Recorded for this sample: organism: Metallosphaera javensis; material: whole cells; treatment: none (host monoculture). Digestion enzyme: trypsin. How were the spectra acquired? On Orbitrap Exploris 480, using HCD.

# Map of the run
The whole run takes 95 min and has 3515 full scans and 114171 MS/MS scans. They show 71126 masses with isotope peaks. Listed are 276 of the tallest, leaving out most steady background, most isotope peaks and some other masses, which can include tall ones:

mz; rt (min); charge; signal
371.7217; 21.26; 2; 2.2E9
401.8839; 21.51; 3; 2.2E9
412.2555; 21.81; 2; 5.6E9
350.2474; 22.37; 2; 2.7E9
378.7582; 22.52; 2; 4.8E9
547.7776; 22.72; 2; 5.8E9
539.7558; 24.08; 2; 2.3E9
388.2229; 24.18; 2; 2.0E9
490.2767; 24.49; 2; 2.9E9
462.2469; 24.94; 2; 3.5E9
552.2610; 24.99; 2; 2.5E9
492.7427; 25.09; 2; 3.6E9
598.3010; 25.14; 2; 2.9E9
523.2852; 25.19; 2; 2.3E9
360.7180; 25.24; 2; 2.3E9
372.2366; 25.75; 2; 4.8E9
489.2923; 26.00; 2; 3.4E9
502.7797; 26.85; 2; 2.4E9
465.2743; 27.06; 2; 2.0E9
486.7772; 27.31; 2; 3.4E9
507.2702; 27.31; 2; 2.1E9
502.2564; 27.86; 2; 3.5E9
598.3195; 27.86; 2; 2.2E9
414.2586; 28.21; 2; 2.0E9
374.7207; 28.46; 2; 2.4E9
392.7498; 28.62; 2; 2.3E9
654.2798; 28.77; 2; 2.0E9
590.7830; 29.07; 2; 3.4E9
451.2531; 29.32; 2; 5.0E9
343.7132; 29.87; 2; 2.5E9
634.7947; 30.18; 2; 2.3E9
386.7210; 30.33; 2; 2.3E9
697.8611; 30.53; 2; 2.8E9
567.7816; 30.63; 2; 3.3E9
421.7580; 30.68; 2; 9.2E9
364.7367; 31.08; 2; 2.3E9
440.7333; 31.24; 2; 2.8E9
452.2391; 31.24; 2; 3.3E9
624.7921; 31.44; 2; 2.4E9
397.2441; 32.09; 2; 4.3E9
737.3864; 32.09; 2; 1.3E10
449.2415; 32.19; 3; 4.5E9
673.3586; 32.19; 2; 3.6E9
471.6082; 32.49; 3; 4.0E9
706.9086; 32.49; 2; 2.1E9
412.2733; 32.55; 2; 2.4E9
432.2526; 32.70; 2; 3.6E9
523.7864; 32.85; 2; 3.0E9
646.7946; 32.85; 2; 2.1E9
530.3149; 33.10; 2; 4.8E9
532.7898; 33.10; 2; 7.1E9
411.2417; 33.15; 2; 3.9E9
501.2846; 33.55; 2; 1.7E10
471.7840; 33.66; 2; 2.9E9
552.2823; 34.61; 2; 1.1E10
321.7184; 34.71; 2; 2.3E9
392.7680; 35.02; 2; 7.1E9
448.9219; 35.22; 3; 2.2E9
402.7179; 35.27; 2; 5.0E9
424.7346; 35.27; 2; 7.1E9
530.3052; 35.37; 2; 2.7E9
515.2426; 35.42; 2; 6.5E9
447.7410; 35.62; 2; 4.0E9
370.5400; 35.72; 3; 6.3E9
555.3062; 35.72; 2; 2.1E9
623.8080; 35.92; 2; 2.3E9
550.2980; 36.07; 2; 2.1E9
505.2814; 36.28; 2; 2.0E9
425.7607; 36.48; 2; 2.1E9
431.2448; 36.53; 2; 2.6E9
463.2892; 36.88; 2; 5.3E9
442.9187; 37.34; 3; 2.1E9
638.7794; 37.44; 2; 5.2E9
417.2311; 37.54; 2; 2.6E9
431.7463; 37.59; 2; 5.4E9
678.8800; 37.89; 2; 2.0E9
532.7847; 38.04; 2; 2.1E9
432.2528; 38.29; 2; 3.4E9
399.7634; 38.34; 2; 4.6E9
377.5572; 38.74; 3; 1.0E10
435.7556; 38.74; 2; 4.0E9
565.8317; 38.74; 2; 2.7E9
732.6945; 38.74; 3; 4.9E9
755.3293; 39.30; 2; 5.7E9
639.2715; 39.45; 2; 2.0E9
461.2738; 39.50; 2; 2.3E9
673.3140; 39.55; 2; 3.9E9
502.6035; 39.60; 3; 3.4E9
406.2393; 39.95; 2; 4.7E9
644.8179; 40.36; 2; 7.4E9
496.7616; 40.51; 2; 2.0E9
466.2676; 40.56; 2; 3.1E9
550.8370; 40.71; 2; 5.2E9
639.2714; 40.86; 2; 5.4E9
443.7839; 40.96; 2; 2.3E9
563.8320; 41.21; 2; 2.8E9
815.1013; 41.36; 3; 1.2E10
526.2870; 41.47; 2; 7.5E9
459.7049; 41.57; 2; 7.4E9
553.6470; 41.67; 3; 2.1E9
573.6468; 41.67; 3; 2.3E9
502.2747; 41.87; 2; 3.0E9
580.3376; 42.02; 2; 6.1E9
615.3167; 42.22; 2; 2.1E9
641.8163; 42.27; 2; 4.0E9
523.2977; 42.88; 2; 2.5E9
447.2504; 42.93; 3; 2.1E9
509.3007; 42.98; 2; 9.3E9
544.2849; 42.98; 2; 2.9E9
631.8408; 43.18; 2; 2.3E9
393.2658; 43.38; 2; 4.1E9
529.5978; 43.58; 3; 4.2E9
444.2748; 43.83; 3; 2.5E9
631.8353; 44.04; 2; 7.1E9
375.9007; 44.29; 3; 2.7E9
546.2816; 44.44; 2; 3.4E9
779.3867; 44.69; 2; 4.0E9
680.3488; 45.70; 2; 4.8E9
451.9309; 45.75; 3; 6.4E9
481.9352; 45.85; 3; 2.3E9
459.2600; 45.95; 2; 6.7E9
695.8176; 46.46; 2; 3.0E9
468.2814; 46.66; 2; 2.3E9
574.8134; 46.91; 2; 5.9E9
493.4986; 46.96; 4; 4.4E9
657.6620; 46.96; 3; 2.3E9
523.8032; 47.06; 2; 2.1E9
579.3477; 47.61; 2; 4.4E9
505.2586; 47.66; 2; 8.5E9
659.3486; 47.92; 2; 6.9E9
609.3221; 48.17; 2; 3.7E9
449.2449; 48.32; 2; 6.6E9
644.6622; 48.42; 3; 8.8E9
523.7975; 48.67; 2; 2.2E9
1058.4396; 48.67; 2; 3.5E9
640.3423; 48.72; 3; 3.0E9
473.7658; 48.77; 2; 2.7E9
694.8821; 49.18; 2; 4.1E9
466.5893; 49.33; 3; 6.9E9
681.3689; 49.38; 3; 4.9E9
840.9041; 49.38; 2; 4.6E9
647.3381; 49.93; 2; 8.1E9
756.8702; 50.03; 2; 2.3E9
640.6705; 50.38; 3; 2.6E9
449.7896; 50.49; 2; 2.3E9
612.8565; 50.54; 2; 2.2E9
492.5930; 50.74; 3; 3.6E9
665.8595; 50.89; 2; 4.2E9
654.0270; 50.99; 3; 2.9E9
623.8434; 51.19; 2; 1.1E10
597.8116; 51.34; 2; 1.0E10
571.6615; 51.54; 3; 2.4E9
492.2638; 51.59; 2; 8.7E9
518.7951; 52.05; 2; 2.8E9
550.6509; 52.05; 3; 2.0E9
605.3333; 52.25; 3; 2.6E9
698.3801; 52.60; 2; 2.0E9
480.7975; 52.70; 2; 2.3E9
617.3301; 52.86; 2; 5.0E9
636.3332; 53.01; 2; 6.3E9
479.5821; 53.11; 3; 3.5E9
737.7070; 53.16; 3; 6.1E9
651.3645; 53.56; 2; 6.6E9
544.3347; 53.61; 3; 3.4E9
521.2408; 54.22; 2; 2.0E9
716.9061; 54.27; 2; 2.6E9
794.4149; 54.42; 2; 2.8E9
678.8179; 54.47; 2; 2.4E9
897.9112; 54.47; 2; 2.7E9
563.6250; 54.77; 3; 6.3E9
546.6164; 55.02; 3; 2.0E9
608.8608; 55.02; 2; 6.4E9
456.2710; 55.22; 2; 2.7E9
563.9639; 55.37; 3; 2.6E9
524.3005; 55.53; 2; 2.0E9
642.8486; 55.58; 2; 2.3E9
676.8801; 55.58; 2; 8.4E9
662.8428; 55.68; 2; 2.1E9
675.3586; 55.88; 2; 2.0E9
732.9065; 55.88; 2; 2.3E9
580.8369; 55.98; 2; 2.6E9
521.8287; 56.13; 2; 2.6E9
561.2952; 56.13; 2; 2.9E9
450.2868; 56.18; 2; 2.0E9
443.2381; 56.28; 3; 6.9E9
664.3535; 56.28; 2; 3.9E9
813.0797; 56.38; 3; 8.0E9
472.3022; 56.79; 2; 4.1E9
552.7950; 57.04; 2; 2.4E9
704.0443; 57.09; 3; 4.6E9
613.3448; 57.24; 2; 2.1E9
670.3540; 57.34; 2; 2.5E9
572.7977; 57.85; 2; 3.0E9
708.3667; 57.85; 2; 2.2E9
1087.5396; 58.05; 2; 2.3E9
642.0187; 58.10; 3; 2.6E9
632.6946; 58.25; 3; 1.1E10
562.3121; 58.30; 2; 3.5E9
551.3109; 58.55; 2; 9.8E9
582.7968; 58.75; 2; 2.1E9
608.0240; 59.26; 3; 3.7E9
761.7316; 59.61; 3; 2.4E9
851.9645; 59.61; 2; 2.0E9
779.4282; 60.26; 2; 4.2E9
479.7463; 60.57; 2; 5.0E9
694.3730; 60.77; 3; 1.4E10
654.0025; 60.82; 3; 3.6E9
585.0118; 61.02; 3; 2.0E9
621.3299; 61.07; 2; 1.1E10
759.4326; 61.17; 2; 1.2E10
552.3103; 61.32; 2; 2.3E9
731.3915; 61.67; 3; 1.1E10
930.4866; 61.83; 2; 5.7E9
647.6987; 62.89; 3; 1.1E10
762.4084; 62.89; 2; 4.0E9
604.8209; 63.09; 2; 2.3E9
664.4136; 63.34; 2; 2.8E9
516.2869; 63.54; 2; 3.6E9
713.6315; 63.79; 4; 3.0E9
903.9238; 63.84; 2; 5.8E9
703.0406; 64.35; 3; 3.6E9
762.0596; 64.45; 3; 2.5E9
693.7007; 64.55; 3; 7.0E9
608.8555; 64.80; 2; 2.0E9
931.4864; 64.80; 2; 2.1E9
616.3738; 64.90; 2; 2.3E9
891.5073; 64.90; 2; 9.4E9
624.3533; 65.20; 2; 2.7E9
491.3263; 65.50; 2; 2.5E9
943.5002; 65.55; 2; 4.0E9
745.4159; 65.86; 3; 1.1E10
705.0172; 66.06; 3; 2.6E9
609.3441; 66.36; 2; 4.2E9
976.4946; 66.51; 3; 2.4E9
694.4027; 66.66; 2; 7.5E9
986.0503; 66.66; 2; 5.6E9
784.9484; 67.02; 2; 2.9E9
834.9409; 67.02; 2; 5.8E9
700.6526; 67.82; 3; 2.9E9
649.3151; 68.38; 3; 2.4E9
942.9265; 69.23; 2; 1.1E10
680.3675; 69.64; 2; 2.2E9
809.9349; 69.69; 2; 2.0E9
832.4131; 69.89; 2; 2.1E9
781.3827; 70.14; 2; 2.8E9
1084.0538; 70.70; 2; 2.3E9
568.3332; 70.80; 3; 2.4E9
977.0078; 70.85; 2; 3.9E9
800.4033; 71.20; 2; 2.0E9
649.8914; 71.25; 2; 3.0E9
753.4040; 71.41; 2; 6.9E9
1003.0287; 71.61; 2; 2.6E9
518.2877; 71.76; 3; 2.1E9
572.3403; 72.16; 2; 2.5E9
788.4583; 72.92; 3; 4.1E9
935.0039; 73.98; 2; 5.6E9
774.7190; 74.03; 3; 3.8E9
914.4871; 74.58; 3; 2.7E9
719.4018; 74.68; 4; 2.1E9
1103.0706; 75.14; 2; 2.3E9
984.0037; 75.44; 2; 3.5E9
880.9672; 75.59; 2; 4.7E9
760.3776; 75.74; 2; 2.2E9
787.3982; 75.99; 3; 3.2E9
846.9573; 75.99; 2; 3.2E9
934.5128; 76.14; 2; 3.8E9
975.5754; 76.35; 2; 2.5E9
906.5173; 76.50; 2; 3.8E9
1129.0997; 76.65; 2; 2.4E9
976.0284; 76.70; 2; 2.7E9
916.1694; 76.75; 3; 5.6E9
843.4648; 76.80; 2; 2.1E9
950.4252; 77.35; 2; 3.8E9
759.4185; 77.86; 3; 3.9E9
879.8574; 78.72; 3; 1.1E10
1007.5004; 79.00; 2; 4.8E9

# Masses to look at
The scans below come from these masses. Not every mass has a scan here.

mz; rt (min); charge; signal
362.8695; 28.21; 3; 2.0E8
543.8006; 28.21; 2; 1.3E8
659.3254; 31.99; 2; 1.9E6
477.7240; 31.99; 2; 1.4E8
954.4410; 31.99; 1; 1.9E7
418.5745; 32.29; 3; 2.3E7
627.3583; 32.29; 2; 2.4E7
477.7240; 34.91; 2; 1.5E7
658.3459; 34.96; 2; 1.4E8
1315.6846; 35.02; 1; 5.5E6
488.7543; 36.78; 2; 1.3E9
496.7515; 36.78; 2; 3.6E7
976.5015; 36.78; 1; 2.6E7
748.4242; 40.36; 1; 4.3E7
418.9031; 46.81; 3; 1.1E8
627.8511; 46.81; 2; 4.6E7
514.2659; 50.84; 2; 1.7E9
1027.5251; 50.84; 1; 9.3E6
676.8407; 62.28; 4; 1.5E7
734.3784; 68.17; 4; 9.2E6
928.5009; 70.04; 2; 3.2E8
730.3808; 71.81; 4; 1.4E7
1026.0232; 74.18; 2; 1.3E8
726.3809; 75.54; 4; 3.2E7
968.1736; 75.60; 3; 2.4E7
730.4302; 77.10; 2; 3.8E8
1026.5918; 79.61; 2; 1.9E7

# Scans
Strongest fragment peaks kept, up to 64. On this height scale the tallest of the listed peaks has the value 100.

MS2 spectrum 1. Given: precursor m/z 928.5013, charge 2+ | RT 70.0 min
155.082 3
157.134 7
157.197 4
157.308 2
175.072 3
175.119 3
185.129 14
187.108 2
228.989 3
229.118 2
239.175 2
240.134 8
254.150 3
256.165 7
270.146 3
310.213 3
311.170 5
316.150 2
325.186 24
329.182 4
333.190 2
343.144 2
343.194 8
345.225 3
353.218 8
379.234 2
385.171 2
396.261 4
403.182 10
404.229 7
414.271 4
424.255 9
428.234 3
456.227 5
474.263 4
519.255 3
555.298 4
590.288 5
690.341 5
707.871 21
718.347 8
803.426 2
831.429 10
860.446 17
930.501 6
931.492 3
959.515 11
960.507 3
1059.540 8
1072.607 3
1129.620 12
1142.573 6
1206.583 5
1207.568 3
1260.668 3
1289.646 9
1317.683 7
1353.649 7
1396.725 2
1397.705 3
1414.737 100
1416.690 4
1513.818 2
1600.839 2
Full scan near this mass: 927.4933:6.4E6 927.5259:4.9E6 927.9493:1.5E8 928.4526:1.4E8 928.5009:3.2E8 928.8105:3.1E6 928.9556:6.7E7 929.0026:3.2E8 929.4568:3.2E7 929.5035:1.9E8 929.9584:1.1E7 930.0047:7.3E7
Peak labels: 1414.74 -> y_14; 325.19 -> b_4-H2O; 707.87 -> y_14²⁺; 860.45 -> y_8; 185.13 -> b_2; 1129.62 -> y_11; 959.52 -> y_9; 424.26 -> b_5-H2O; 343.19 -> b_4; 256.17 -> b_3; 157.13 -> a_2; 1317.68 -> y_13; 456.23 -> internal-PGMGL; 690.34 -> y_6; 555.30 -> internal-PGMGLV; 474.26 -> y_4; 155.08 -> internal-PG; 345.23 -> y_3; 175.12 -> y_1; 1260.67 -> y_12; 1072.61 -> y_10; 254.15 -> internal-VPG; 1397.71 -> y_14-NH3; 1513.82 -> y_15; 803.43 -> y_7; 1600.84 -> y_16; 343.14 -> internal-PGMG; 1396.73 -> y_14-H2O; 187.11 -> internal-SV
Putative peptide: ALASVPGMGLVGLSEEGIR [very strong]
Likely interfering peptide: SSIDVFM[Oxidation]EVIQADAGTR/2 at m/z 927.95, with 175.07 -> b_2; 333.19 -> y_3; 403.18 -> b_4; 519.26 -> y_5; 590.29 -> y_6; 718.35 -> y_7; 831.43 -> y_8; 930.50 -> y_9; 1059.54 -> y_10; 1206.58 -> y_11; 1353.65 -> y_12

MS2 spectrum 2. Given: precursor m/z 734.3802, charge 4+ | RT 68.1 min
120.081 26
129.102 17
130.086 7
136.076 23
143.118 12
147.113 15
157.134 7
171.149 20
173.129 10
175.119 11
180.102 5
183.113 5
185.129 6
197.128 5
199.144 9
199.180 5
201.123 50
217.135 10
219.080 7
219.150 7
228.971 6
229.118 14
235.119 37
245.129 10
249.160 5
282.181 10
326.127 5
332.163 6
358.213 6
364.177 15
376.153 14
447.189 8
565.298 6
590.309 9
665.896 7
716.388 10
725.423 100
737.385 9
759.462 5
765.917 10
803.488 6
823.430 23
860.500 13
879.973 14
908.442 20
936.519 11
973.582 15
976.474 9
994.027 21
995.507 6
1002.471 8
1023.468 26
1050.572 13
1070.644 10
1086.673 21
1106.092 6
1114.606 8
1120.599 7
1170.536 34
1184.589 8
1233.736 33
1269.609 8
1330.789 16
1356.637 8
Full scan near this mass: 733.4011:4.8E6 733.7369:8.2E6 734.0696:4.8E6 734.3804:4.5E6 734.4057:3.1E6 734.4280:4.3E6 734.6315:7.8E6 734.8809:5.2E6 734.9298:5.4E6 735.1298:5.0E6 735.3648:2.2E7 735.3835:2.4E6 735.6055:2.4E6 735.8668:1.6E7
Peak labels: 201.12 -> a_2; 136.08 -> imm(Y); 823.43 -> y_15²⁺; 994.03 -> y_18²⁺; 129.10 -> y_1-H2O; 147.11 -> y_1; 229.12 -> b_2; 879.97 -> y_16²⁺; 376.15 -> b_3; 1050.57 -> y_19²⁺; 936.52 -> y_17²⁺; 716.39 -> y_13²⁺; 765.92 -> y_14²⁺; 447.19 -> b_4; 1002.47 -> b_18²⁺; 1114.61 -> y_20²⁺; 130.09 -> y_1-NH3; 332.16 -> internal-IM[Oxidation]A; 565.30 -> y_5; 1106.09 -> y_20-NH3²⁺
Putative peptide: DIM[Oxidation]ALM[Oxidation]QLDLLDVADKEGRPLPYSAK [very strong]

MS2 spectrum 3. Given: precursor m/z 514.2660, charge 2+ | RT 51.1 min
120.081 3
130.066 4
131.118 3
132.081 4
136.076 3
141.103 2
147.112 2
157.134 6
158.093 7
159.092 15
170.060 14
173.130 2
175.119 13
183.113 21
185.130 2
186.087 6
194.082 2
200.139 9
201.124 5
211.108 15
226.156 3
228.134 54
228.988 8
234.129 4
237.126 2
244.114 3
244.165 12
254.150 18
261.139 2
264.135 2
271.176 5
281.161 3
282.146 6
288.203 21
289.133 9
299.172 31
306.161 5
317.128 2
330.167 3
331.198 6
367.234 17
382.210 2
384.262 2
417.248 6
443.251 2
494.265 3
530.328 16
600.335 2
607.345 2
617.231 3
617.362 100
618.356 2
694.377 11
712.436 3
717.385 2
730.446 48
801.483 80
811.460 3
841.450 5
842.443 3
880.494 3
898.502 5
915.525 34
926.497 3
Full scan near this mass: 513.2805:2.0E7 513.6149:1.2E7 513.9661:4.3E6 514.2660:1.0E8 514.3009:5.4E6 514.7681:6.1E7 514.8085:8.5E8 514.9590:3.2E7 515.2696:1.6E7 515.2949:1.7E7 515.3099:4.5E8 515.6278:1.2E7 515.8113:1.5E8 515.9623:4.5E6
Peak labels: 159.09 -> imm(W); 244.17 -> y_2; 694.38 -> y_6; 331.20 -> y_3; 841.45 -> y_7; 306.16 -> a_2; 226.16 -> y_2-H2O; 120.08 -> imm(F); 494.27 -> y_4; 136.08 -> imm(Y); 147.11 -> y_1; 607.35 -> y_5
Putative peptide: WFSIYSPK [strong]
Likely interfering peptide: LNALSLELR/2 at m/z 514.81, with 175.12 -> y_1; 228.13 -> b_2; 288.20 -> y_2; 299.17 -> b_3; 417.25 -> y_3; 530.33 -> y_4; 617.36 -> y_5; 730.45 -> y_6; 801.48 -> y_7; 915.53 -> y_8

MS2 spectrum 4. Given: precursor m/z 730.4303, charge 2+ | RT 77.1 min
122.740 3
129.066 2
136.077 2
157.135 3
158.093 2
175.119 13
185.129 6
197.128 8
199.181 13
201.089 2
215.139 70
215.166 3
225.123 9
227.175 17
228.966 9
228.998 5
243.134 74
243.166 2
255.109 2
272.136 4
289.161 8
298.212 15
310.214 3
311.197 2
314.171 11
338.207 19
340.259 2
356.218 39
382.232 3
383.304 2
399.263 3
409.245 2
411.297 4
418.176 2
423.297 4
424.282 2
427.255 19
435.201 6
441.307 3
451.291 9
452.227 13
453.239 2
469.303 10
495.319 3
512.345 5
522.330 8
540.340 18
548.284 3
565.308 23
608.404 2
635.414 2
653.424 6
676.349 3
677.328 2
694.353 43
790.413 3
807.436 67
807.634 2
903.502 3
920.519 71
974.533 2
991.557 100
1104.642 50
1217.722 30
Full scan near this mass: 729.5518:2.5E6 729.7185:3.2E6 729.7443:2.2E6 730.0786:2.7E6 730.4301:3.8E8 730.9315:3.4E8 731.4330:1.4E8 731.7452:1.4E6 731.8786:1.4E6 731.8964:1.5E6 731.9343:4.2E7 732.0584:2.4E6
Peak labels: 991.56 -> y_8; 243.13 -> b_2; 920.52 -> y_7; 215.14 -> a_2; 807.44 -> y_6; 1104.64 -> y_9; 694.35 -> y_5; 356.22 -> b_3; 1217.72 -> y_10; 565.31 -> y_4; 338.21 -> b_3-H2O; 427.26 -> internal-ALIE; 540.34 -> b_5; 227.18 -> internal-IL; 298.21 -> internal-LLA; 175.12 -> y_1; 452.23 -> y_3; 199.18 -> internal-IL-CO; 469.30 -> b_4; 225.12 -> b_2-H2O; 451.29 -> b_4-H2O; 289.16 -> y_2; 522.33 -> b_5-H2O; 653.42 -> b_6; 185.13 -> internal-LA; 435.20 -> y_3-NH3; 512.35 -> a_5; 411.30 -> internal-ILLA; 272.14 -> y_2-NH3; 157.14 -> internal-LA-CO; 548.28 -> y_4-NH3; 441.31 -> a_4; 903.50 -> y_7-NH3; 790.41 -> y_6-NH3; 677.33 -> y_5-NH3; 974.53 -> y_8-NH3; 340.26 -> internal-ILL; 158.09 -> y_1-NH3; 635.41 -> b_6-H2O; 136.08 -> imm(Y)
Putative peptide: EILLALIELYNR [very strong]

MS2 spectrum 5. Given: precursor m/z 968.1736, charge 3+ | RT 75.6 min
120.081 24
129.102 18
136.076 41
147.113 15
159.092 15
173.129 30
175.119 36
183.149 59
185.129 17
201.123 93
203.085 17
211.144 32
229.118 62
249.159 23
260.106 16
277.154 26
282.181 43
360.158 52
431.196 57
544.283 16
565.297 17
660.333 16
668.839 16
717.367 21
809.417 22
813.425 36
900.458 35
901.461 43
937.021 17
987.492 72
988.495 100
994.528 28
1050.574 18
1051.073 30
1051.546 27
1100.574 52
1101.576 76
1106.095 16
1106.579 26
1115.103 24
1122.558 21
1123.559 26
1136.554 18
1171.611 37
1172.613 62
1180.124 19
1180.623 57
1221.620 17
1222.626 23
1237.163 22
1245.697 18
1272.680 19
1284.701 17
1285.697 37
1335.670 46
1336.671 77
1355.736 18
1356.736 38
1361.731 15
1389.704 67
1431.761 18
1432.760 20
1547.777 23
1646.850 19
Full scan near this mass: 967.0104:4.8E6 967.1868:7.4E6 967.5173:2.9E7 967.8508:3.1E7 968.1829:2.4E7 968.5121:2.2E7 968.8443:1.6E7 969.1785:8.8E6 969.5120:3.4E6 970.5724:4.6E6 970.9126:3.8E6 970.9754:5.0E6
Against scan 2, the neutral mass is about 31.99 Da lighter. The peaks in common include that scan's b_2, y_1, y_5 and y_19²⁺.
Peak labels: 201.12 -> a_2; 229.12 -> b_2; 431.20 -> b_4; 1100.57 -> y_10-NH3; 360.16 -> b_3; 136.08 -> imm(Y); 1171.61 -> y_21-NH3²⁺; 1051.07 -> y_19²⁺ iso1; 1432.76 -> y_13 iso1; 1180.12 -> y_21²⁺; 1431.76 -> y_13; 1050.57 -> y_19²⁺; 129.10 -> y_1-H2O; 1245.70 -> y_11; 565.30 -> y_5; 1106.10 -> y_20-NH3²⁺; 544.28 -> b_5; 147.11 -> y_1
Putative peptide: DIMALMQLDLLDVADKEGRPLPYSAK [strong]

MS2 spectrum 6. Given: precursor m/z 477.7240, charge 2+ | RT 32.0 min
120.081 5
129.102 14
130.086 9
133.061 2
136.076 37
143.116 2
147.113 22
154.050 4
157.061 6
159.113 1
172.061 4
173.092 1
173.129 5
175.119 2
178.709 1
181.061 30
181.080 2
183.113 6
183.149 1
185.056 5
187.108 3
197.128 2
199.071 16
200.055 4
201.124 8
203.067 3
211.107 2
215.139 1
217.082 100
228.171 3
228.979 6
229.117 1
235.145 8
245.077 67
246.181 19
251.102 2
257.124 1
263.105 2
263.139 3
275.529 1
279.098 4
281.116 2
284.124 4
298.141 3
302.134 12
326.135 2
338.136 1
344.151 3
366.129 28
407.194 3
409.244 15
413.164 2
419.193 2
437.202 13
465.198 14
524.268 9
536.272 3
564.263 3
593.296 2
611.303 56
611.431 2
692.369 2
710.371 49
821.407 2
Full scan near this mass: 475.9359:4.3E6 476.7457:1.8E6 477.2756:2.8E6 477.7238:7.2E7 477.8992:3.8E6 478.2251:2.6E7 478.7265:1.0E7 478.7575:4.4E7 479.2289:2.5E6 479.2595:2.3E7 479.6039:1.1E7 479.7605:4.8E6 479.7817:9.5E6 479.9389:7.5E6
Peak labels: 217.08 -> a_2; 245.08 -> b_2; 611.30 -> y_5; 710.37 -> y_6; 136.08 -> imm(Y); 366.13 -> internal-SDY; 147.11 -> y_1; 246.18 -> y_2; 409.24 -> y_3; 129.10 -> y_1-H2O; 465.20 -> internal-VSDY; 302.13 -> internal-VSD; 130.09 -> y_1-NH3; 524.27 -> y_4; 235.15 -> internal-YV-CO; 201.12 -> internal-EV-CO; 185.06 -> internal-SD-H2O; 284.12 -> internal-VSD-H2O; 279.10 -> internal-DY; 228.17 -> y_2-H2O; 203.07 -> internal-SD; 187.11 -> internal-VS; 263.14 -> internal-YV; 413.16 -> b_4-H2O; 211.11 -> internal-EV-H2O; 251.10 -> internal-DY-CO; 821.41 -> y_7-H2O; 593.30 -> y_5-H2O; 326.14 -> b_3-H2O; 159.11 -> internal-VS-CO; 229.12 -> internal-EV
Putative peptide: DEVSDYVK [very strong]

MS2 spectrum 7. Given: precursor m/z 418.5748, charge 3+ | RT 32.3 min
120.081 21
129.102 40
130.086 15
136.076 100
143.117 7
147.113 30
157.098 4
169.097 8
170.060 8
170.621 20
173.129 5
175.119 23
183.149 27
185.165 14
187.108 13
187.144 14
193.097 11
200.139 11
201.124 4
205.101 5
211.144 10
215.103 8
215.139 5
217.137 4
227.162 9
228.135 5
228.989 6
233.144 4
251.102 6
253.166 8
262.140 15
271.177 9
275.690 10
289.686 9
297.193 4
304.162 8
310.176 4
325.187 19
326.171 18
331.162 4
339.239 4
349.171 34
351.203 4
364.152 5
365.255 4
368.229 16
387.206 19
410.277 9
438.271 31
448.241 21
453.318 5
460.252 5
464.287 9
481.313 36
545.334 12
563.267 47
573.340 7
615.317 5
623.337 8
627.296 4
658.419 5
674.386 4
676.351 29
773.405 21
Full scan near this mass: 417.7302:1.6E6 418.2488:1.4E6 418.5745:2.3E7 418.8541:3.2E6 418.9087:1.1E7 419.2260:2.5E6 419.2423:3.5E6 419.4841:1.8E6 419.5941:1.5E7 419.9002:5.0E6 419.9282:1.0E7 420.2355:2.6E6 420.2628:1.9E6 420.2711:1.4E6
Peak labels: 563.27 -> y_5; 129.10 -> y_1-H2O; 481.31 -> b_5; 349.17 -> y_3; 147.11 -> y_1; 676.35 -> y_6; 448.24 -> y_4; 773.41 -> y_7; 387.21 -> y_7²⁺; 326.17 -> internal-PLD; 368.23 -> b_4; 130.09 -> y_1-NH3; 262.14 -> y_2; 200.14 -> b_2; 410.28 -> internal-KAPL; 289.69 -> b_6²⁺; 464.29 -> b_5-NH3; 271.18 -> b_3; 253.17 -> b_3-H2O; 453.32 -> a_5; 351.20 -> b_4-NH3; 627.30 -> internal-PLDVSD; 297.19 -> internal-KAP; 331.16 -> y_3-H2O
Putative peptide: AKAPLPLDVSDK [very strong]

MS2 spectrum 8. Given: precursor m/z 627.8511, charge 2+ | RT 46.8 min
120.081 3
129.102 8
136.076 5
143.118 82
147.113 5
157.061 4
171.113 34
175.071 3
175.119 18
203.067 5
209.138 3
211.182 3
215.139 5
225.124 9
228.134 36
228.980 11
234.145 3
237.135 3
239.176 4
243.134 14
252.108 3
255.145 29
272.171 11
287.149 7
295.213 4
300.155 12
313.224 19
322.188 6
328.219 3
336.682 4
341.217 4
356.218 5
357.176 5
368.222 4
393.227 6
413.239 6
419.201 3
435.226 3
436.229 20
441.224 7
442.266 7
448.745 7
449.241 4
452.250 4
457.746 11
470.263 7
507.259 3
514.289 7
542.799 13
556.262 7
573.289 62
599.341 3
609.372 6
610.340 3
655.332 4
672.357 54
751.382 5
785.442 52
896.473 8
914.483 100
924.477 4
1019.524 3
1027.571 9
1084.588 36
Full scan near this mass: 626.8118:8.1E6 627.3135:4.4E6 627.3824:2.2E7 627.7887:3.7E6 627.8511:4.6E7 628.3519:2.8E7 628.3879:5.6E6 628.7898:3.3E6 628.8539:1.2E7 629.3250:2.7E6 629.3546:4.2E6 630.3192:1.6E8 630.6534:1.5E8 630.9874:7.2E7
Peak labels: 914.48 -> y_7; 143.12 -> a_2; 573.29 -> y_4; 672.36 -> y_5; 785.44 -> y_6; 1084.59 -> y_9; 228.13 -> b_3; 171.11 -> b_2; 436.23 -> y_3; 313.22 -> a_4; 175.12 -> y_1; 243.13 -> internal-IE; 542.80 -> y_9²⁺; 300.16 -> internal-GIE; 457.75 -> y_7²⁺; 225.12 -> internal-IE-H2O; 1027.57 -> y_8; 896.47 -> y_7-H2O; 442.27 -> a_5; 448.75 -> y_7-H2O²⁺; 470.26 -> b_5; 514.29 -> y_8²⁺; 556.26 -> y_4-NH3; 322.19 -> y_2; 393.23 -> y_6²⁺; 413.24 -> internal-LGIE; 356.22 -> internal-IEL; 215.14 -> internal-IE-CO; 341.22 -> b_4; 452.25 -> b_5-H2O; 336.68 -> y_5²⁺; 655.33 -> y_5-NH3; 252.11 -> internal-HN; 237.14 -> internal-VH; 120.08 -> imm(F); 599.34 -> y_10²⁺; 419.20 -> y_3-NH3; 209.14 -> internal-VH-CO
Putative peptide: GLGIELVHNFR [very strong]

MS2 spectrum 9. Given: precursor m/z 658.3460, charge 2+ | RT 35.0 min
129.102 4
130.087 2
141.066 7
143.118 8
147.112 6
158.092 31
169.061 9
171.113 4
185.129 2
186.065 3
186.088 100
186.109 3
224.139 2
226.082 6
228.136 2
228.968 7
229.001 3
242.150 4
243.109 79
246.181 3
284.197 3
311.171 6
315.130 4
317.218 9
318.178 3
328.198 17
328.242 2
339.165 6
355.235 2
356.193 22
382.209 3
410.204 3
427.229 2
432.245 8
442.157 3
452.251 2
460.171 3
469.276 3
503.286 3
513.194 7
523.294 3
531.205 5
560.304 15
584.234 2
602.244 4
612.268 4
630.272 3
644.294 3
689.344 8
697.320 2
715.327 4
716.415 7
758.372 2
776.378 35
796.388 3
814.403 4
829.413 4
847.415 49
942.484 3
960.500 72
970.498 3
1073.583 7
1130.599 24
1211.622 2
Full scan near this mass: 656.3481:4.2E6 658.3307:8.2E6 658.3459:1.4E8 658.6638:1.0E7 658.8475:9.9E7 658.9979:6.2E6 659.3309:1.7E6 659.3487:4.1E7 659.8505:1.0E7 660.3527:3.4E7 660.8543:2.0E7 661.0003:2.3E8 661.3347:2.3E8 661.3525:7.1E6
Peak labels: 186.09 -> b_2; 243.11 -> b_3; 960.50 -> y_10; 847.42 -> y_9; 776.38 -> y_8; 158.09 -> a_2; 1130.60 -> y_12; 356.19 -> b_4; 328.20 -> a_4; 560.30 -> y_6; 317.22 -> y_3; 169.06 -> b_2-NH3; 689.34 -> y_7; 143.12 -> internal-GI-CO; 432.25 -> y_4; 1073.58 -> y_11; 147.11 -> y_1; 226.08 -> b_3-NH3; 339.17 -> b_4-NH3; 242.15 -> internal-AGI; 171.11 -> internal-GI; 129.10 -> y_1-H2O; 829.41 -> y_9-H2O; 315.13 -> internal-GADA; 246.18 -> y_2; 284.20 -> internal-GIL; 469.28 -> b_5; 942.48 -> y_10-H2O; 796.39 -> b_9-NH3; 503.29 -> y_5; 185.13 -> internal-LA; 130.09 -> y_1-NH3; 758.37 -> y_8-H2O; 355.24 -> internal-AGIL; 452.25 -> b_5-NH3
Putative peptide: NAGILASEGADAVK [very strong]

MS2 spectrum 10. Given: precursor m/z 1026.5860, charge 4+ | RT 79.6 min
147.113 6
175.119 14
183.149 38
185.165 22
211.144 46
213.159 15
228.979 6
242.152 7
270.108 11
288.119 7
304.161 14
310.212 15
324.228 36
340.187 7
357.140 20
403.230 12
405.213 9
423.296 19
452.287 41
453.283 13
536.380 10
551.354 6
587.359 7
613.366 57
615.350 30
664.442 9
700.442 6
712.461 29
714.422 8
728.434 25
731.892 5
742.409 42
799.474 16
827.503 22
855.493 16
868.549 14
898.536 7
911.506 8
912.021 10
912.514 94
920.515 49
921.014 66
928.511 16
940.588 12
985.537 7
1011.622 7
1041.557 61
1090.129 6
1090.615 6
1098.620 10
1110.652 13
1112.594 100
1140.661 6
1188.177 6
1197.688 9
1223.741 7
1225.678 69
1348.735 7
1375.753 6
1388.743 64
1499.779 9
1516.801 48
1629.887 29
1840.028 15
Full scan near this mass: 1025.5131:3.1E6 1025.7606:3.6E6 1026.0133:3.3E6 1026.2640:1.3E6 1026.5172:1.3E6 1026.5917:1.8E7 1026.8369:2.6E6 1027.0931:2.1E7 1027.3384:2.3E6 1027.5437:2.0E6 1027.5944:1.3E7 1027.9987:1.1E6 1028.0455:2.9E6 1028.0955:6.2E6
Peak labels: 712.46 -> y_6; 357.14 -> b_4-H2O; 868.55 -> y_8; 1110.65 -> y_10; 270.11 -> b_3-H2O; 1197.69 -> y_22-H2O²⁺; 288.12 -> b_3; 1223.74 -> y_11; 1375.75 -> b_27-NH3²⁺; 147.11 -> y_1
Putative peptide: [Acetyl]-SGTSPTPSNVVLVGKKPVMNYVLAALTLLNQGVPEIIIK [weak]

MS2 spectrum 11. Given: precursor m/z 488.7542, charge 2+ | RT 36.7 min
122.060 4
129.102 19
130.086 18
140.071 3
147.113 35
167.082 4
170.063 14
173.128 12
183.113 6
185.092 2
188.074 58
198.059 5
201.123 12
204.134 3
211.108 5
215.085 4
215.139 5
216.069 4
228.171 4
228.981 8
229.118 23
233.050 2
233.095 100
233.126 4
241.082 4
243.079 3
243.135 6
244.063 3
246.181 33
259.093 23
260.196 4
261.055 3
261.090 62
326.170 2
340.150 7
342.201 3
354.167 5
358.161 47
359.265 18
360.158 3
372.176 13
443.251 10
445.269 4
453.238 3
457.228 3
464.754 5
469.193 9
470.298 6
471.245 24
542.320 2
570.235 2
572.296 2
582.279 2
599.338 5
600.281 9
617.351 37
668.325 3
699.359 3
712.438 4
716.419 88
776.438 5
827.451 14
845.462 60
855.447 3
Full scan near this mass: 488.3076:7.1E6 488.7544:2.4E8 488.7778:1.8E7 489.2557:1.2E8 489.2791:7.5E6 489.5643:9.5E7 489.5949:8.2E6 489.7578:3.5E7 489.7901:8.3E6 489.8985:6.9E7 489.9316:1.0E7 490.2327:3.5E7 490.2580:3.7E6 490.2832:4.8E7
Peak labels: 233.10 -> a_2; 716.42 -> y_6; 261.09 -> b_2; 845.46 -> y_7; 358.16 -> internal-EVE; 617.35 -> y_5; 147.11 -> y_1; 246.18 -> y_2; 471.25 -> internal-VEEI; 229.12 -> internal-EV; 259.09 -> internal-EE; 129.10 -> y_1-H2O; 359.27 -> y_3; 130.09 -> y_1-NH3; 827.45 -> y_7-H2O; 372.18 -> internal-EEI; 201.12 -> internal-EV-CO; 340.15 -> internal-EVE-H2O; 243.14 -> internal-EI; 470.30 -> y_4-H2O; 354.17 -> internal-EEI-H2O; 599.34 -> y_5-H2O; 211.11 -> internal-EV-H2O; 215.14 -> internal-EI-CO; 241.08 -> internal-EE-H2O; 228.17 -> y_2-H2O; 360.16 -> b_3; 342.20 -> internal-EIV; 243.08 -> b_2-H2O
Putative peptide: MEVEEIVK [very strong]

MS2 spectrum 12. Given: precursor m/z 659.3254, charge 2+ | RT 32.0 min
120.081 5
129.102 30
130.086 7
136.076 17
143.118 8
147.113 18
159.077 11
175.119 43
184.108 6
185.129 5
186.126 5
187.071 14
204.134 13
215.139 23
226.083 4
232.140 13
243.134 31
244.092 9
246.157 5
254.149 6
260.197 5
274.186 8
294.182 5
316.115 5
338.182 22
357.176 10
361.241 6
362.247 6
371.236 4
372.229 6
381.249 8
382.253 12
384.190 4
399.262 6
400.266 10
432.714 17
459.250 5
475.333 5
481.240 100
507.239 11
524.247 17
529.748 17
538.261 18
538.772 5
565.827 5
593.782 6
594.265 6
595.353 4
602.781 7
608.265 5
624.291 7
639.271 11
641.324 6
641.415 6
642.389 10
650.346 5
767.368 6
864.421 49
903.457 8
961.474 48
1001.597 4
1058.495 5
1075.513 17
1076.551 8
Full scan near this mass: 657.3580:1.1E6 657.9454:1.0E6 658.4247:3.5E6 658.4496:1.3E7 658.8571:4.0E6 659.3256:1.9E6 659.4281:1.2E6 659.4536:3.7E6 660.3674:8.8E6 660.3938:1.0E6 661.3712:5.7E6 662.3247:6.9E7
Peak labels: 481.24 -> y_8²⁺; 864.42 -> y_7; 961.47 -> y_8; 175.12 -> y_1; 243.13 -> b_2; 215.14 -> a_2; 338.18 -> y_2; 538.26 -> y_9²⁺; 136.08 -> imm(Y); 432.71 -> y_7²⁺; 1075.51 -> y_9; 529.75 -> y_9-NH3²⁺; 524.25 -> y_4; 187.07 -> internal-GE; 639.27 -> y_5; 159.08 -> internal-GE-CO; 357.18 -> b_3; 244.09 -> internal-EN; 602.78 -> y_10²⁺; 767.37 -> y_6; 594.27 -> y_10-NH3²⁺; 593.78 -> y_10-H2O²⁺; 1058.50 -> y_9-NH3; 384.19 -> y_6²⁺; 226.08 -> internal-EN-H2O
Putative peptide: IENPPKDGEYR [very strong]

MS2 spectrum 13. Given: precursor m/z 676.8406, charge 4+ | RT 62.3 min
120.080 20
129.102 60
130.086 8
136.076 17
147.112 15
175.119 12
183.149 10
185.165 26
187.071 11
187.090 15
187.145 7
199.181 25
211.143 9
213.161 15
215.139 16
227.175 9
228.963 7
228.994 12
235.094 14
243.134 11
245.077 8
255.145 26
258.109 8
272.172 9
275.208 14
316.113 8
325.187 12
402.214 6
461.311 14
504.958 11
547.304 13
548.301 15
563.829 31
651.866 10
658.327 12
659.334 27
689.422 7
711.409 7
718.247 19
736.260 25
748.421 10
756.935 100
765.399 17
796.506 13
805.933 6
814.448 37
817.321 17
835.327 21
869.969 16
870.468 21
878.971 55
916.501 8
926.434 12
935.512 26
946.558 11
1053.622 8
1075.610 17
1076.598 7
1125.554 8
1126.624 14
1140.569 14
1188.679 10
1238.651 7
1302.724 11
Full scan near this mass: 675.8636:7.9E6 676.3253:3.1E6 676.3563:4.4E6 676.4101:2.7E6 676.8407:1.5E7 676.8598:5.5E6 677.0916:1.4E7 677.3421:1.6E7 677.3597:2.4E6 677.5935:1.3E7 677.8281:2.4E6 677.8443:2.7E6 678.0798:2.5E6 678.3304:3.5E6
Peak labels: no ion series assigned
Putative peptide: unknown

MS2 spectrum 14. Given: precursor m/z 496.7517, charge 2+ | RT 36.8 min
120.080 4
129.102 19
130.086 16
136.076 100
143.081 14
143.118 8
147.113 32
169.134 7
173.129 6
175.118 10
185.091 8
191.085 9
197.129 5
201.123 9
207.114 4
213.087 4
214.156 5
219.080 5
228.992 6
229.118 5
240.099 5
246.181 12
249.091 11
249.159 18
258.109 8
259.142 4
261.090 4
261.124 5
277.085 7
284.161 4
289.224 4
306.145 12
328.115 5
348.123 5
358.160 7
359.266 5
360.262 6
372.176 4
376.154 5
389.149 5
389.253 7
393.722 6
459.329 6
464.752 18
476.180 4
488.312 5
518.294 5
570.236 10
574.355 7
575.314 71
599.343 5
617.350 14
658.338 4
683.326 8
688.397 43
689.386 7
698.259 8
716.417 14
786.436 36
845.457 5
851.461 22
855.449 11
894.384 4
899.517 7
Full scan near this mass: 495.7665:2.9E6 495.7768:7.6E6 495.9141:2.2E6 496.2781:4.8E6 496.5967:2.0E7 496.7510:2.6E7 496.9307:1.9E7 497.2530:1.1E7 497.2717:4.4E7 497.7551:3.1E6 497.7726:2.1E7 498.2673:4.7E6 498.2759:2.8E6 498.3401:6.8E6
Relative to scan 11, the neutral mass is about 16.00 Da heavier. The peaks in common include scan 11's y_1, y_2, y_3, y_5, y_6 and y_7. Shifted by that mass: scan 11's b_2 to 277.09, b_3 to 376.15.
Peak labels: 147.11 -> y_1; 129.10 -> y_1-H2O; 464.75 -> parent-CH4SO²⁺; 130.09 -> y_1-NH3; 617.35 -> y_5; 716.42 -> y_6; 246.18 -> y_2; 249.09 -> a_2; 683.33 -> b_6-CH4SO; 277.09 -> b_2; 359.27 -> y_3; 376.15 -> b_3; 488.31 -> y_4; 845.46 -> y_7; 599.34 -> y_5-H2O; 213.09 -> b_2-CH4SO
Putative peptide: M[Oxidation]EVEEIVK [very strong]
Likely interfering peptide: AAYLGELTR/2 at m/z 497.27, with 143.08 -> b_2; 175.12 -> y_1; 306.15 -> b_3; 389.25 -> y_3; 518.29 -> y_4; 575.31 -> y_5; 688.40 -> y_6; 851.46 -> y_7

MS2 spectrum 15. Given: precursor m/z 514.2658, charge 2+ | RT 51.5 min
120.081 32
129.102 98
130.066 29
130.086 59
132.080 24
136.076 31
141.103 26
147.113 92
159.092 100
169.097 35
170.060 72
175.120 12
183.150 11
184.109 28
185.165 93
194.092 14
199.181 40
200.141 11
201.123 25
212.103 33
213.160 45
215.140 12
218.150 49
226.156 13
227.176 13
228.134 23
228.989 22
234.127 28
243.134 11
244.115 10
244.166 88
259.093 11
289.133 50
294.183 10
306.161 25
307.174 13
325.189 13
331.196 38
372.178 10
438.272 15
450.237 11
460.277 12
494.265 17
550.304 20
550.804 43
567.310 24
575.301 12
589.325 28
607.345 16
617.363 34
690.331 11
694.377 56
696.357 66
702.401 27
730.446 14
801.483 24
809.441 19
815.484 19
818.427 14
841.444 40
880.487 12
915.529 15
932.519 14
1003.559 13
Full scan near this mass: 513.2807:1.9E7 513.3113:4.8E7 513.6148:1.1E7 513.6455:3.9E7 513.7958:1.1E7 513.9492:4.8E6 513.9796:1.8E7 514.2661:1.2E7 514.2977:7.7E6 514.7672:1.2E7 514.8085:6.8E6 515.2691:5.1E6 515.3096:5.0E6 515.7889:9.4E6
Same precursor as scan 3 and at about the same time. Recurring here: scan 3's y_1, y_2, y_3, y_4, y_5, y_6 and y_7.
Peak labels: 159.09 -> imm(W); 129.10 -> y_1-H2O; 147.11 -> y_1; 244.17 -> y_2; 130.09 -> y_1-NH3; 694.38 -> y_6; 841.44 -> y_7; 331.20 -> y_3; 120.08 -> imm(F); 136.08 -> imm(Y); 306.16 -> a_2; 494.27 -> y_4; 607.35 -> y_5; 226.16 -> y_2-H2O
Putative peptide: WFSIYSPK [very strong]
Likely interfering peptide: LNALSLELR/2 at m/z 514.81, with 175.12 -> y_1; 228.13 -> b_2; 617.36 -> y_5; 730.45 -> y_6; 801.48 -> y_7; 915.53 -> y_8

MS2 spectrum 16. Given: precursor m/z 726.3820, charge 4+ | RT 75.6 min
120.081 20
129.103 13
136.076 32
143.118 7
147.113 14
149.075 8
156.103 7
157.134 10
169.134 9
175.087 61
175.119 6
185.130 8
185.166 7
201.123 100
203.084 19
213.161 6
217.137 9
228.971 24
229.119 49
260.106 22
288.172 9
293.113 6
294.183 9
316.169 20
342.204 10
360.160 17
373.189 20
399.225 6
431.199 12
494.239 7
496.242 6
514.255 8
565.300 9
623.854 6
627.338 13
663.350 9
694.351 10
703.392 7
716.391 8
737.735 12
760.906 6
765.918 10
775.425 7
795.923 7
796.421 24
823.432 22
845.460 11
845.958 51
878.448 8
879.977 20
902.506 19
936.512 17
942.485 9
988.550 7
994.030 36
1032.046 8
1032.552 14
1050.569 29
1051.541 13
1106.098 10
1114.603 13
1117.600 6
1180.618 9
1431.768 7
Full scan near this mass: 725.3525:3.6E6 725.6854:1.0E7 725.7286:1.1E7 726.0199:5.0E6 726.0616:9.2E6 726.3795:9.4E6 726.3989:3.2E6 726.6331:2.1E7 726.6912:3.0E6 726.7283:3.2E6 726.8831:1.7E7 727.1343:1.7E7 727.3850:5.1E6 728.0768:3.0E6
The same neutral mass as scan 5, at another charge and at about the same time. Shared peaks include scan 5's b_2, b_3, b_4, y_1, y_5, y_13 and y_19²⁺.
Peak labels: 201.12 -> a_2; 229.12 -> b_2; 994.03 -> y_18²⁺; 136.08 -> imm(Y); 1050.57 -> y_19²⁺; 823.43 -> y_15²⁺; 260.11 -> internal-MQ; 373.19 -> internal-LMQ; 316.17 -> internal-IMA; 879.98 -> y_16²⁺; 203.08 -> internal-MA; 936.51 -> y_17²⁺; 360.16 -> b_3; 147.11 -> y_1; 129.10 -> y_1-H2O; 1114.60 -> y_20²⁺; 431.20 -> b_4; 765.92 -> y_14²⁺; 157.13 -> internal-AL-CO; 342.20 -> internal-LDL; 1106.10 -> y_20-NH3²⁺; 565.30 -> y_5; 185.13 -> internal-AL; 716.39 -> y_13²⁺; 988.55 -> y_9; 775.43 -> y_7; 1431.77 -> y_13; 399.23 -> internal-LDVA; 1117.60 -> y_10
Putative peptide: DIMALMQLDLLDVADKEGRPLPYSAK [very strong]

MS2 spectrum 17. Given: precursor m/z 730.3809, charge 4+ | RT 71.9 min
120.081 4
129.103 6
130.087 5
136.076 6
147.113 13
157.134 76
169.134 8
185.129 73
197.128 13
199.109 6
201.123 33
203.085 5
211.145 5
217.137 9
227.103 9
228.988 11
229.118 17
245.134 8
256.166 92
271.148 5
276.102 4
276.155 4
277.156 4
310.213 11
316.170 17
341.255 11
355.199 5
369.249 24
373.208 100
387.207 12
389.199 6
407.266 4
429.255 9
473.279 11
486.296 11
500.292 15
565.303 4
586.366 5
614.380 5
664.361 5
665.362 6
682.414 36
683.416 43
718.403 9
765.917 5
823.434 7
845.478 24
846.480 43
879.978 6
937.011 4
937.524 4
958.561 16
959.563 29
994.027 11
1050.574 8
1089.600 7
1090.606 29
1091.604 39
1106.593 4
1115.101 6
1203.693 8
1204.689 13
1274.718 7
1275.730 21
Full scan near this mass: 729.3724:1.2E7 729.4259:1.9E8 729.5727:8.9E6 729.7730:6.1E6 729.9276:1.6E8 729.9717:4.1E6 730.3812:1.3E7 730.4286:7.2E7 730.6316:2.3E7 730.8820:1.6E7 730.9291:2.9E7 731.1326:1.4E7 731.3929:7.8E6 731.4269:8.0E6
Relative to scan 2, the neutral mass is about 16.00 Da lighter. The peaks in common include that scan's b_2, y_1, y_5, y_14²⁺, y_15²⁺, y_16²⁺, y_18²⁺ and y_19²⁺.
Peak labels: 373.21 -> y_10³⁺; 201.12 -> a_2; 229.12 -> b_2; 316.17 -> internal-IMA; 147.11 -> y_1; 994.03 -> y_18²⁺; 429.26 -> internal-IMAL; 1050.57 -> y_19²⁺; 823.43 -> y_15²⁺; 129.10 -> y_1-H2O; 136.08 -> imm(Y); 879.98 -> y_16²⁺; 130.09 -> y_1-NH3; 765.92 -> y_14²⁺; 565.30 -> y_5
Putative peptide: DIMALM[Oxidation]QLDLLDVADKEGRPLPYSAK [weak] or DIM[Oxidation]ALMQLDLLDVADKEGRPLPYSAK [very weak]
These differ only in where the modification sits.
Likely interfering peptide: AIALMLYPVIPEK/2 at m/z 729.43, with 185.13 -> b_2; 256.17 -> b_3; 276.16 -> y_2; 369.25 -> b_4; 486.30 -> y_4; 500.29 -> b_5; 682.41 -> y_6; 845.48 -> y_7; 958.56 -> y_8; 1089.60 -> y_9

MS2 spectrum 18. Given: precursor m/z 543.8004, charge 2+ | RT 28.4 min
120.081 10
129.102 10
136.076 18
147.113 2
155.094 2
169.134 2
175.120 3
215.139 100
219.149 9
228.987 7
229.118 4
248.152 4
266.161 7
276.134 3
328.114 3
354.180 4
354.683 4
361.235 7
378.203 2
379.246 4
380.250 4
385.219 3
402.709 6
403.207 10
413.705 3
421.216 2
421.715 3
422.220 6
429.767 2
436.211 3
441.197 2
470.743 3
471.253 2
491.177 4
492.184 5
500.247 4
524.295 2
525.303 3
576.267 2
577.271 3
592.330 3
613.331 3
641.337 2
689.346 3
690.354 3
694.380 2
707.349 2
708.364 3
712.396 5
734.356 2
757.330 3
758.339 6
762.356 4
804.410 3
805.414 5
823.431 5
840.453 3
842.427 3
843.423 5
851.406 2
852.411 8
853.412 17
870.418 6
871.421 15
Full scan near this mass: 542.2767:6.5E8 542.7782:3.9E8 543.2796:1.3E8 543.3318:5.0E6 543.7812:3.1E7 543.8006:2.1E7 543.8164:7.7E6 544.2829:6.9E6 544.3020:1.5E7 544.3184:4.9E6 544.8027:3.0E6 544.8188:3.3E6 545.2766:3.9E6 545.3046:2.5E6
Peak labels: 120.08 -> imm(F); 129.10 -> y_1-H2O; 219.15 -> a_2; 712.40 -> y_6; 823.43 -> y_7-NH3; 500.25 -> y_4; 470.74 -> b_8²⁺; 840.45 -> y_7; 613.33 -> y_5; 385.22 -> y_3; 694.38 -> y_6-H2O; 147.11 -> y_1
Putative peptide: VFQVLDHTK [strong]

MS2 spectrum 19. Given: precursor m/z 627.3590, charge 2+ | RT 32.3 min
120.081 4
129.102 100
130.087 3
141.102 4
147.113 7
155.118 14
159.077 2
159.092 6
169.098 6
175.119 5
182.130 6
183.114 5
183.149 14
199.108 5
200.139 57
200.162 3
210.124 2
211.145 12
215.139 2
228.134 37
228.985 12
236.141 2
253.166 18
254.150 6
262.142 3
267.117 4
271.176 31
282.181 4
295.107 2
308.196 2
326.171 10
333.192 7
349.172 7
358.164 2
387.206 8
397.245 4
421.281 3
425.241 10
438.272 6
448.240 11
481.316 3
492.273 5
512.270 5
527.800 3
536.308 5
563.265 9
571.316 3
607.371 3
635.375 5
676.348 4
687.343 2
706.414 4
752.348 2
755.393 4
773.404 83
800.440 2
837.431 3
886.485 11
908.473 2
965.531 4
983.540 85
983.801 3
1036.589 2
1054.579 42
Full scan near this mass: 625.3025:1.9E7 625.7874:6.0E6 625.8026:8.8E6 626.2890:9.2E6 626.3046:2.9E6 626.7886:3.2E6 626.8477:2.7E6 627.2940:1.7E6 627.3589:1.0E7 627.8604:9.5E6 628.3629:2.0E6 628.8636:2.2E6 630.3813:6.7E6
Same neutral mass as scan 7, at another charge and at about the same time. The peaks in common include scan 7's y_1, y_2, y_3, y_4, y_5, y_6, y_7 and y_7²⁺.
Peak labels: 129.10 -> y_1-H2O; 983.54 -> y_9; 773.40 -> y_7; 200.14 -> b_2; 1054.58 -> y_10; 271.18 -> b_3; 253.17 -> b_3-H2O; 183.15 -> internal-PL-CO; 211.15 -> internal-PL; 886.49 -> y_8; 448.24 -> y_4; 425.24 -> internal-PLDV; 326.17 -> internal-PLD; 563.27 -> y_5; 387.21 -> y_7²⁺; 147.11 -> y_1; 349.17 -> y_3; 169.10 -> internal-AP; 182.13 -> b_2-H2O; 254.15 -> b_3-NH3; 492.27 -> y_9²⁺; 635.38 -> internal-PLPLDV; 183.11 -> b_2-NH3; 536.31 -> internal-PLPLD; 512.27 -> internal-PLDVS; 676.35 -> y_6; 965.53 -> y_9-H2O; 755.39 -> y_7-H2O; 141.10 -> internal-AP-CO; 282.18 -> internal-APL; 481.32 -> b_5; 130.09 -> y_1-NH3; 262.14 -> y_2; 421.28 -> internal-PLPL; 308.20 -> internal-PLP
Putative peptide: AKAPLPLDVSDK [very strong]

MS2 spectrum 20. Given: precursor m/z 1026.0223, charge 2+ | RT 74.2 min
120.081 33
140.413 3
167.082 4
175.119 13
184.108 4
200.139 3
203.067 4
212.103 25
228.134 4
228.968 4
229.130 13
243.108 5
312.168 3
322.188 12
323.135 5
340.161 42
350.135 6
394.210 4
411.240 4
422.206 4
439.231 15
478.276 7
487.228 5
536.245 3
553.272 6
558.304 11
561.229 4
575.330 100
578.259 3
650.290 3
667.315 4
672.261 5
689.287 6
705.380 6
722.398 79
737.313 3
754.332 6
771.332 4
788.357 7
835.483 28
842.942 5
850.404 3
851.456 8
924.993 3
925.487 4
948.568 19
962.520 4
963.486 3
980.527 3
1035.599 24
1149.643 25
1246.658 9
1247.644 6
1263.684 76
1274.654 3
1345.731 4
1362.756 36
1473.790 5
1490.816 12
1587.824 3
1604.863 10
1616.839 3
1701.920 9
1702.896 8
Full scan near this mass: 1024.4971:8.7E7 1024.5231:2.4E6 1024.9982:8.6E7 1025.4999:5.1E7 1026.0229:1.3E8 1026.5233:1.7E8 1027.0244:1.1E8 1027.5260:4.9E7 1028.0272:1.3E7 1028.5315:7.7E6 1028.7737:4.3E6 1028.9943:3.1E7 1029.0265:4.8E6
Peak labels: 575.33 -> y_5; 722.40 -> y_6; 1263.68 -> y_11; 340.16 -> internal-PNQ; 1362.76 -> y_12; 120.08 -> imm(F); 835.48 -> y_7; 212.10 -> internal-PN; 1149.64 -> y_10; 1035.60 -> y_9; 948.57 -> y_8; 439.23 -> internal-PNQV; 175.12 -> y_1; 322.19 -> y_2; 1490.82 -> y_13; 558.30 -> y_5-NH3; 1604.86 -> y_14; 1246.66 -> y_11-NH3; 1701.92 -> y_15; 851.46 -> y_15²⁺; 788.36 -> b_7; 478.28 -> y_4; 689.29 -> b_6; 350.14 -> b_3; 553.27 -> internal-PNQVN; 1473.79 -> y_13-NH3; 243.11 -> internal-NQ; 672.26 -> b_6-NH3; 842.94 -> y_15-NH3²⁺; 487.23 -> internal-FPNQ; 203.07 -> b_2; 771.33 -> b_7-NH3; 184.11 -> internal-PN-CO; 925.49 -> y_16²⁺ iso1; 561.23 -> b_5; 667.32 -> internal-PNQVNN; 1345.73 -> y_12-NH3; 228.13 -> internal-QV; 1587.82 -> y_14-NH3; 200.14 -> internal-QV-CO; 924.99 -> y_16²⁺
Putative peptide: SDFPNQVNNSLIFPGVFR [very strong]

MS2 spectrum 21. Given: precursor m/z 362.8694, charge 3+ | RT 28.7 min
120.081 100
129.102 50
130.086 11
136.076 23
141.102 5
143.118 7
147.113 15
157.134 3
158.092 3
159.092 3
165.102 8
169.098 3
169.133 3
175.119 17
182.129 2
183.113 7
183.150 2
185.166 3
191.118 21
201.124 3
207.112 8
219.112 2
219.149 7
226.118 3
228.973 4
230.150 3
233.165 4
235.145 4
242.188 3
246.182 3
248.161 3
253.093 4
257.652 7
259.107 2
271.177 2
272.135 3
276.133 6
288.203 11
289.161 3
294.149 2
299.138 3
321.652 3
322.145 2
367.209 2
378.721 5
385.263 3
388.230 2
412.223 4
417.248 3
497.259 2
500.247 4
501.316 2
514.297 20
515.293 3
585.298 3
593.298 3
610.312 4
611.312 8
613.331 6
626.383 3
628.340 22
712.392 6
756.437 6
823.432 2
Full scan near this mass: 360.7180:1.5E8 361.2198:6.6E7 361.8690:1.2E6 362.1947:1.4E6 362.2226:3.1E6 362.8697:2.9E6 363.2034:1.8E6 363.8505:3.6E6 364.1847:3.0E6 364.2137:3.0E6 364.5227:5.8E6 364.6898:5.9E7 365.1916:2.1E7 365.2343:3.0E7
Same neutral mass as scan 18, at another charge and at about the same time. The peaks in common include scan 18's y_1, y_4 and y_5.
Peak labels: 120.08 -> imm(F); 129.10 -> y_1-H2O; 147.11 -> y_1; 130.09 -> y_1-NH3; 219.15 -> a_2; 613.33 -> y_5; 500.25 -> y_4; 412.22 -> y_7-NH3²⁺; 248.16 -> y_2; 230.15 -> y_2-H2O; 367.21 -> y_3-H2O; 823.43 -> y_7-NH3
Putative peptide: VFQVLDHTK [very strong]

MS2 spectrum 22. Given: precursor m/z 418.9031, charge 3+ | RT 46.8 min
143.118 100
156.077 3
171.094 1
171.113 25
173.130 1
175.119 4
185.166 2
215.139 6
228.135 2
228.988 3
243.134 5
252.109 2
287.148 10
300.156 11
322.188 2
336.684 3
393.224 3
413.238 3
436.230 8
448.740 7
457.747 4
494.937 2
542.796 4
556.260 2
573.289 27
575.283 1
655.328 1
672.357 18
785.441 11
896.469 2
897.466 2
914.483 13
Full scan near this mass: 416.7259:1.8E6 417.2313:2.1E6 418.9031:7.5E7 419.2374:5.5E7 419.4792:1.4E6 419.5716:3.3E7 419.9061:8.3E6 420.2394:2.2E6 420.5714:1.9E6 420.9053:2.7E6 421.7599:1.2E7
The same neutral mass as scan 8, at another charge and at about the same time. Shared peaks include that scan's y_4, y_5, y_5²⁺, y_6, y_6²⁺, y_7, y_7²⁺ and y_9²⁺.
Peak labels: 143.12 -> a_2; 573.29 -> y_4; 171.11 -> b_2; 672.36 -> y_5; 914.48 -> y_7; 785.44 -> y_6; 300.16 -> internal-GIE; 287.15 -> y_4²⁺; 436.23 -> y_3; 448.74 -> y_7-H2O²⁺; 215.14 -> internal-IE-CO; 243.13 -> internal-IE; 175.12 -> y_1; 542.80 -> y_9²⁺; 457.75 -> y_7²⁺; 336.68 -> y_5²⁺; 413.24 -> internal-LGIE; 393.22 -> y_6²⁺; 322.19 -> y_2; 897.47 -> y_7-NH3; 228.14 -> b_3; 896.47 -> y_7-H2O; 556.26 -> y_4-NH3; 252.11 -> internal-HN; 655.33 -> y_5-NH3
Putative peptide: GLGIELVHNFR [very strong]

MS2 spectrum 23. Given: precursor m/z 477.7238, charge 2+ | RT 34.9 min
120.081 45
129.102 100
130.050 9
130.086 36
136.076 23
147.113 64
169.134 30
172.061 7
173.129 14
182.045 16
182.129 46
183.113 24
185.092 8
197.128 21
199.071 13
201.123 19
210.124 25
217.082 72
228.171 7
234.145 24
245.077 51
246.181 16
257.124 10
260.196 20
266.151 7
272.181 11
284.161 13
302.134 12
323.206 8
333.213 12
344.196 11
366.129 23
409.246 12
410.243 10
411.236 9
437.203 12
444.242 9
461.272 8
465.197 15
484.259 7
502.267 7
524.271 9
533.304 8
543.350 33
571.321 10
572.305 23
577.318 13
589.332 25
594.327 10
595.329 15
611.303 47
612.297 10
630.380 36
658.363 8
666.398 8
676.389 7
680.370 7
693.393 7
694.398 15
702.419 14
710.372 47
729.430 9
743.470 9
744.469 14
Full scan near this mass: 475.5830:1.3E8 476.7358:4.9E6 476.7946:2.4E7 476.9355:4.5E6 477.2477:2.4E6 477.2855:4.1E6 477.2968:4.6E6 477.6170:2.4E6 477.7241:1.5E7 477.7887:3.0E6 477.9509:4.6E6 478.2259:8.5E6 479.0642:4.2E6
The same precursor as scan 6, but 3 min later. The peaks in common include that scan's b_2, y_1, y_2, y_3, y_4, y_5 and y_6.
Peak labels: 129.10 -> y_1-H2O; 217.08 -> a_2; 147.11 -> y_1; 245.08 -> b_2; 710.37 -> y_6; 611.30 -> y_5; 130.09 -> y_1-NH3; 366.13 -> internal-SDY; 136.08 -> imm(Y); 246.18 -> y_2; 465.20 -> internal-VSDY; 409.25 -> y_3; 302.13 -> internal-VSD; 524.27 -> y_4
Putative peptide: DEVSDYVK [very strong]
Likely interfering peptide: VKPVFSAIQQVSK/3 at m/z 477.62, with 228.17 -> b_2; 234.15 -> y_2; 333.21 -> y_3; 461.27 -> y_4; 589.33 -> y_5; 702.42 -> y_6; 729.43 -> b_7

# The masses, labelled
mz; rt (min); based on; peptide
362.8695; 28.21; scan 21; VFQVLDHTK
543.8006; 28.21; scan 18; VFQVLDHTK
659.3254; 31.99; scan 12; IENPPKDGEYR
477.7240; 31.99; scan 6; DEVSDYVK
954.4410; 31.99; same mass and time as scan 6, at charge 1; DEVSDYVK
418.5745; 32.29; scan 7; AKAPLPLDVSDK
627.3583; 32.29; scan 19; AKAPLPLDVSDK
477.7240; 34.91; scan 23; DEVSDYVK
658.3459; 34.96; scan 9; NAGILASEGADAVK
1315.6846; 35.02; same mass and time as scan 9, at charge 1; NAGILASEGADAVK
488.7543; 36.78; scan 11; MEVEEIVK
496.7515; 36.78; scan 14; M[Oxidation]EVEEIVK
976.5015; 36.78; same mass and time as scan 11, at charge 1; MEVEEIVK
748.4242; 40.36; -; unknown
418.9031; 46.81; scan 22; GLGIELVHNFR
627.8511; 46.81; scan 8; GLGIELVHNFR
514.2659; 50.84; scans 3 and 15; WFSIYSPK
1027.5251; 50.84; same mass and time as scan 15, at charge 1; WFSIYSPK
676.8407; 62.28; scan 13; unknown
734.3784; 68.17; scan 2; DIM[Oxidation]ALM[Oxidation]QLDLLDVADKEGRPLPYSAK
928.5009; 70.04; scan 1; ALASVPGMGLVGLSEEGIR
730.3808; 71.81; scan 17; DIMALM[Oxidation]QLDLLDVADKEGRPLPYSAK (site uncertain)
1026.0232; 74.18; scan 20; SDFPNQVNNSLIFPGVFR
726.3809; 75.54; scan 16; DIMALMQLDLLDVADKEGRPLPYSAK
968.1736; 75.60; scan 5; DIMALMQLDLLDVADKEGRPLPYSAK
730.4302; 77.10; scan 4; EILLALIELYNR
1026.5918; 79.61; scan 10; [Acetyl]-SGTSPTPSNVVLVGKKPVMNYVLAALTLLNQGVPEIIIK (uncertain)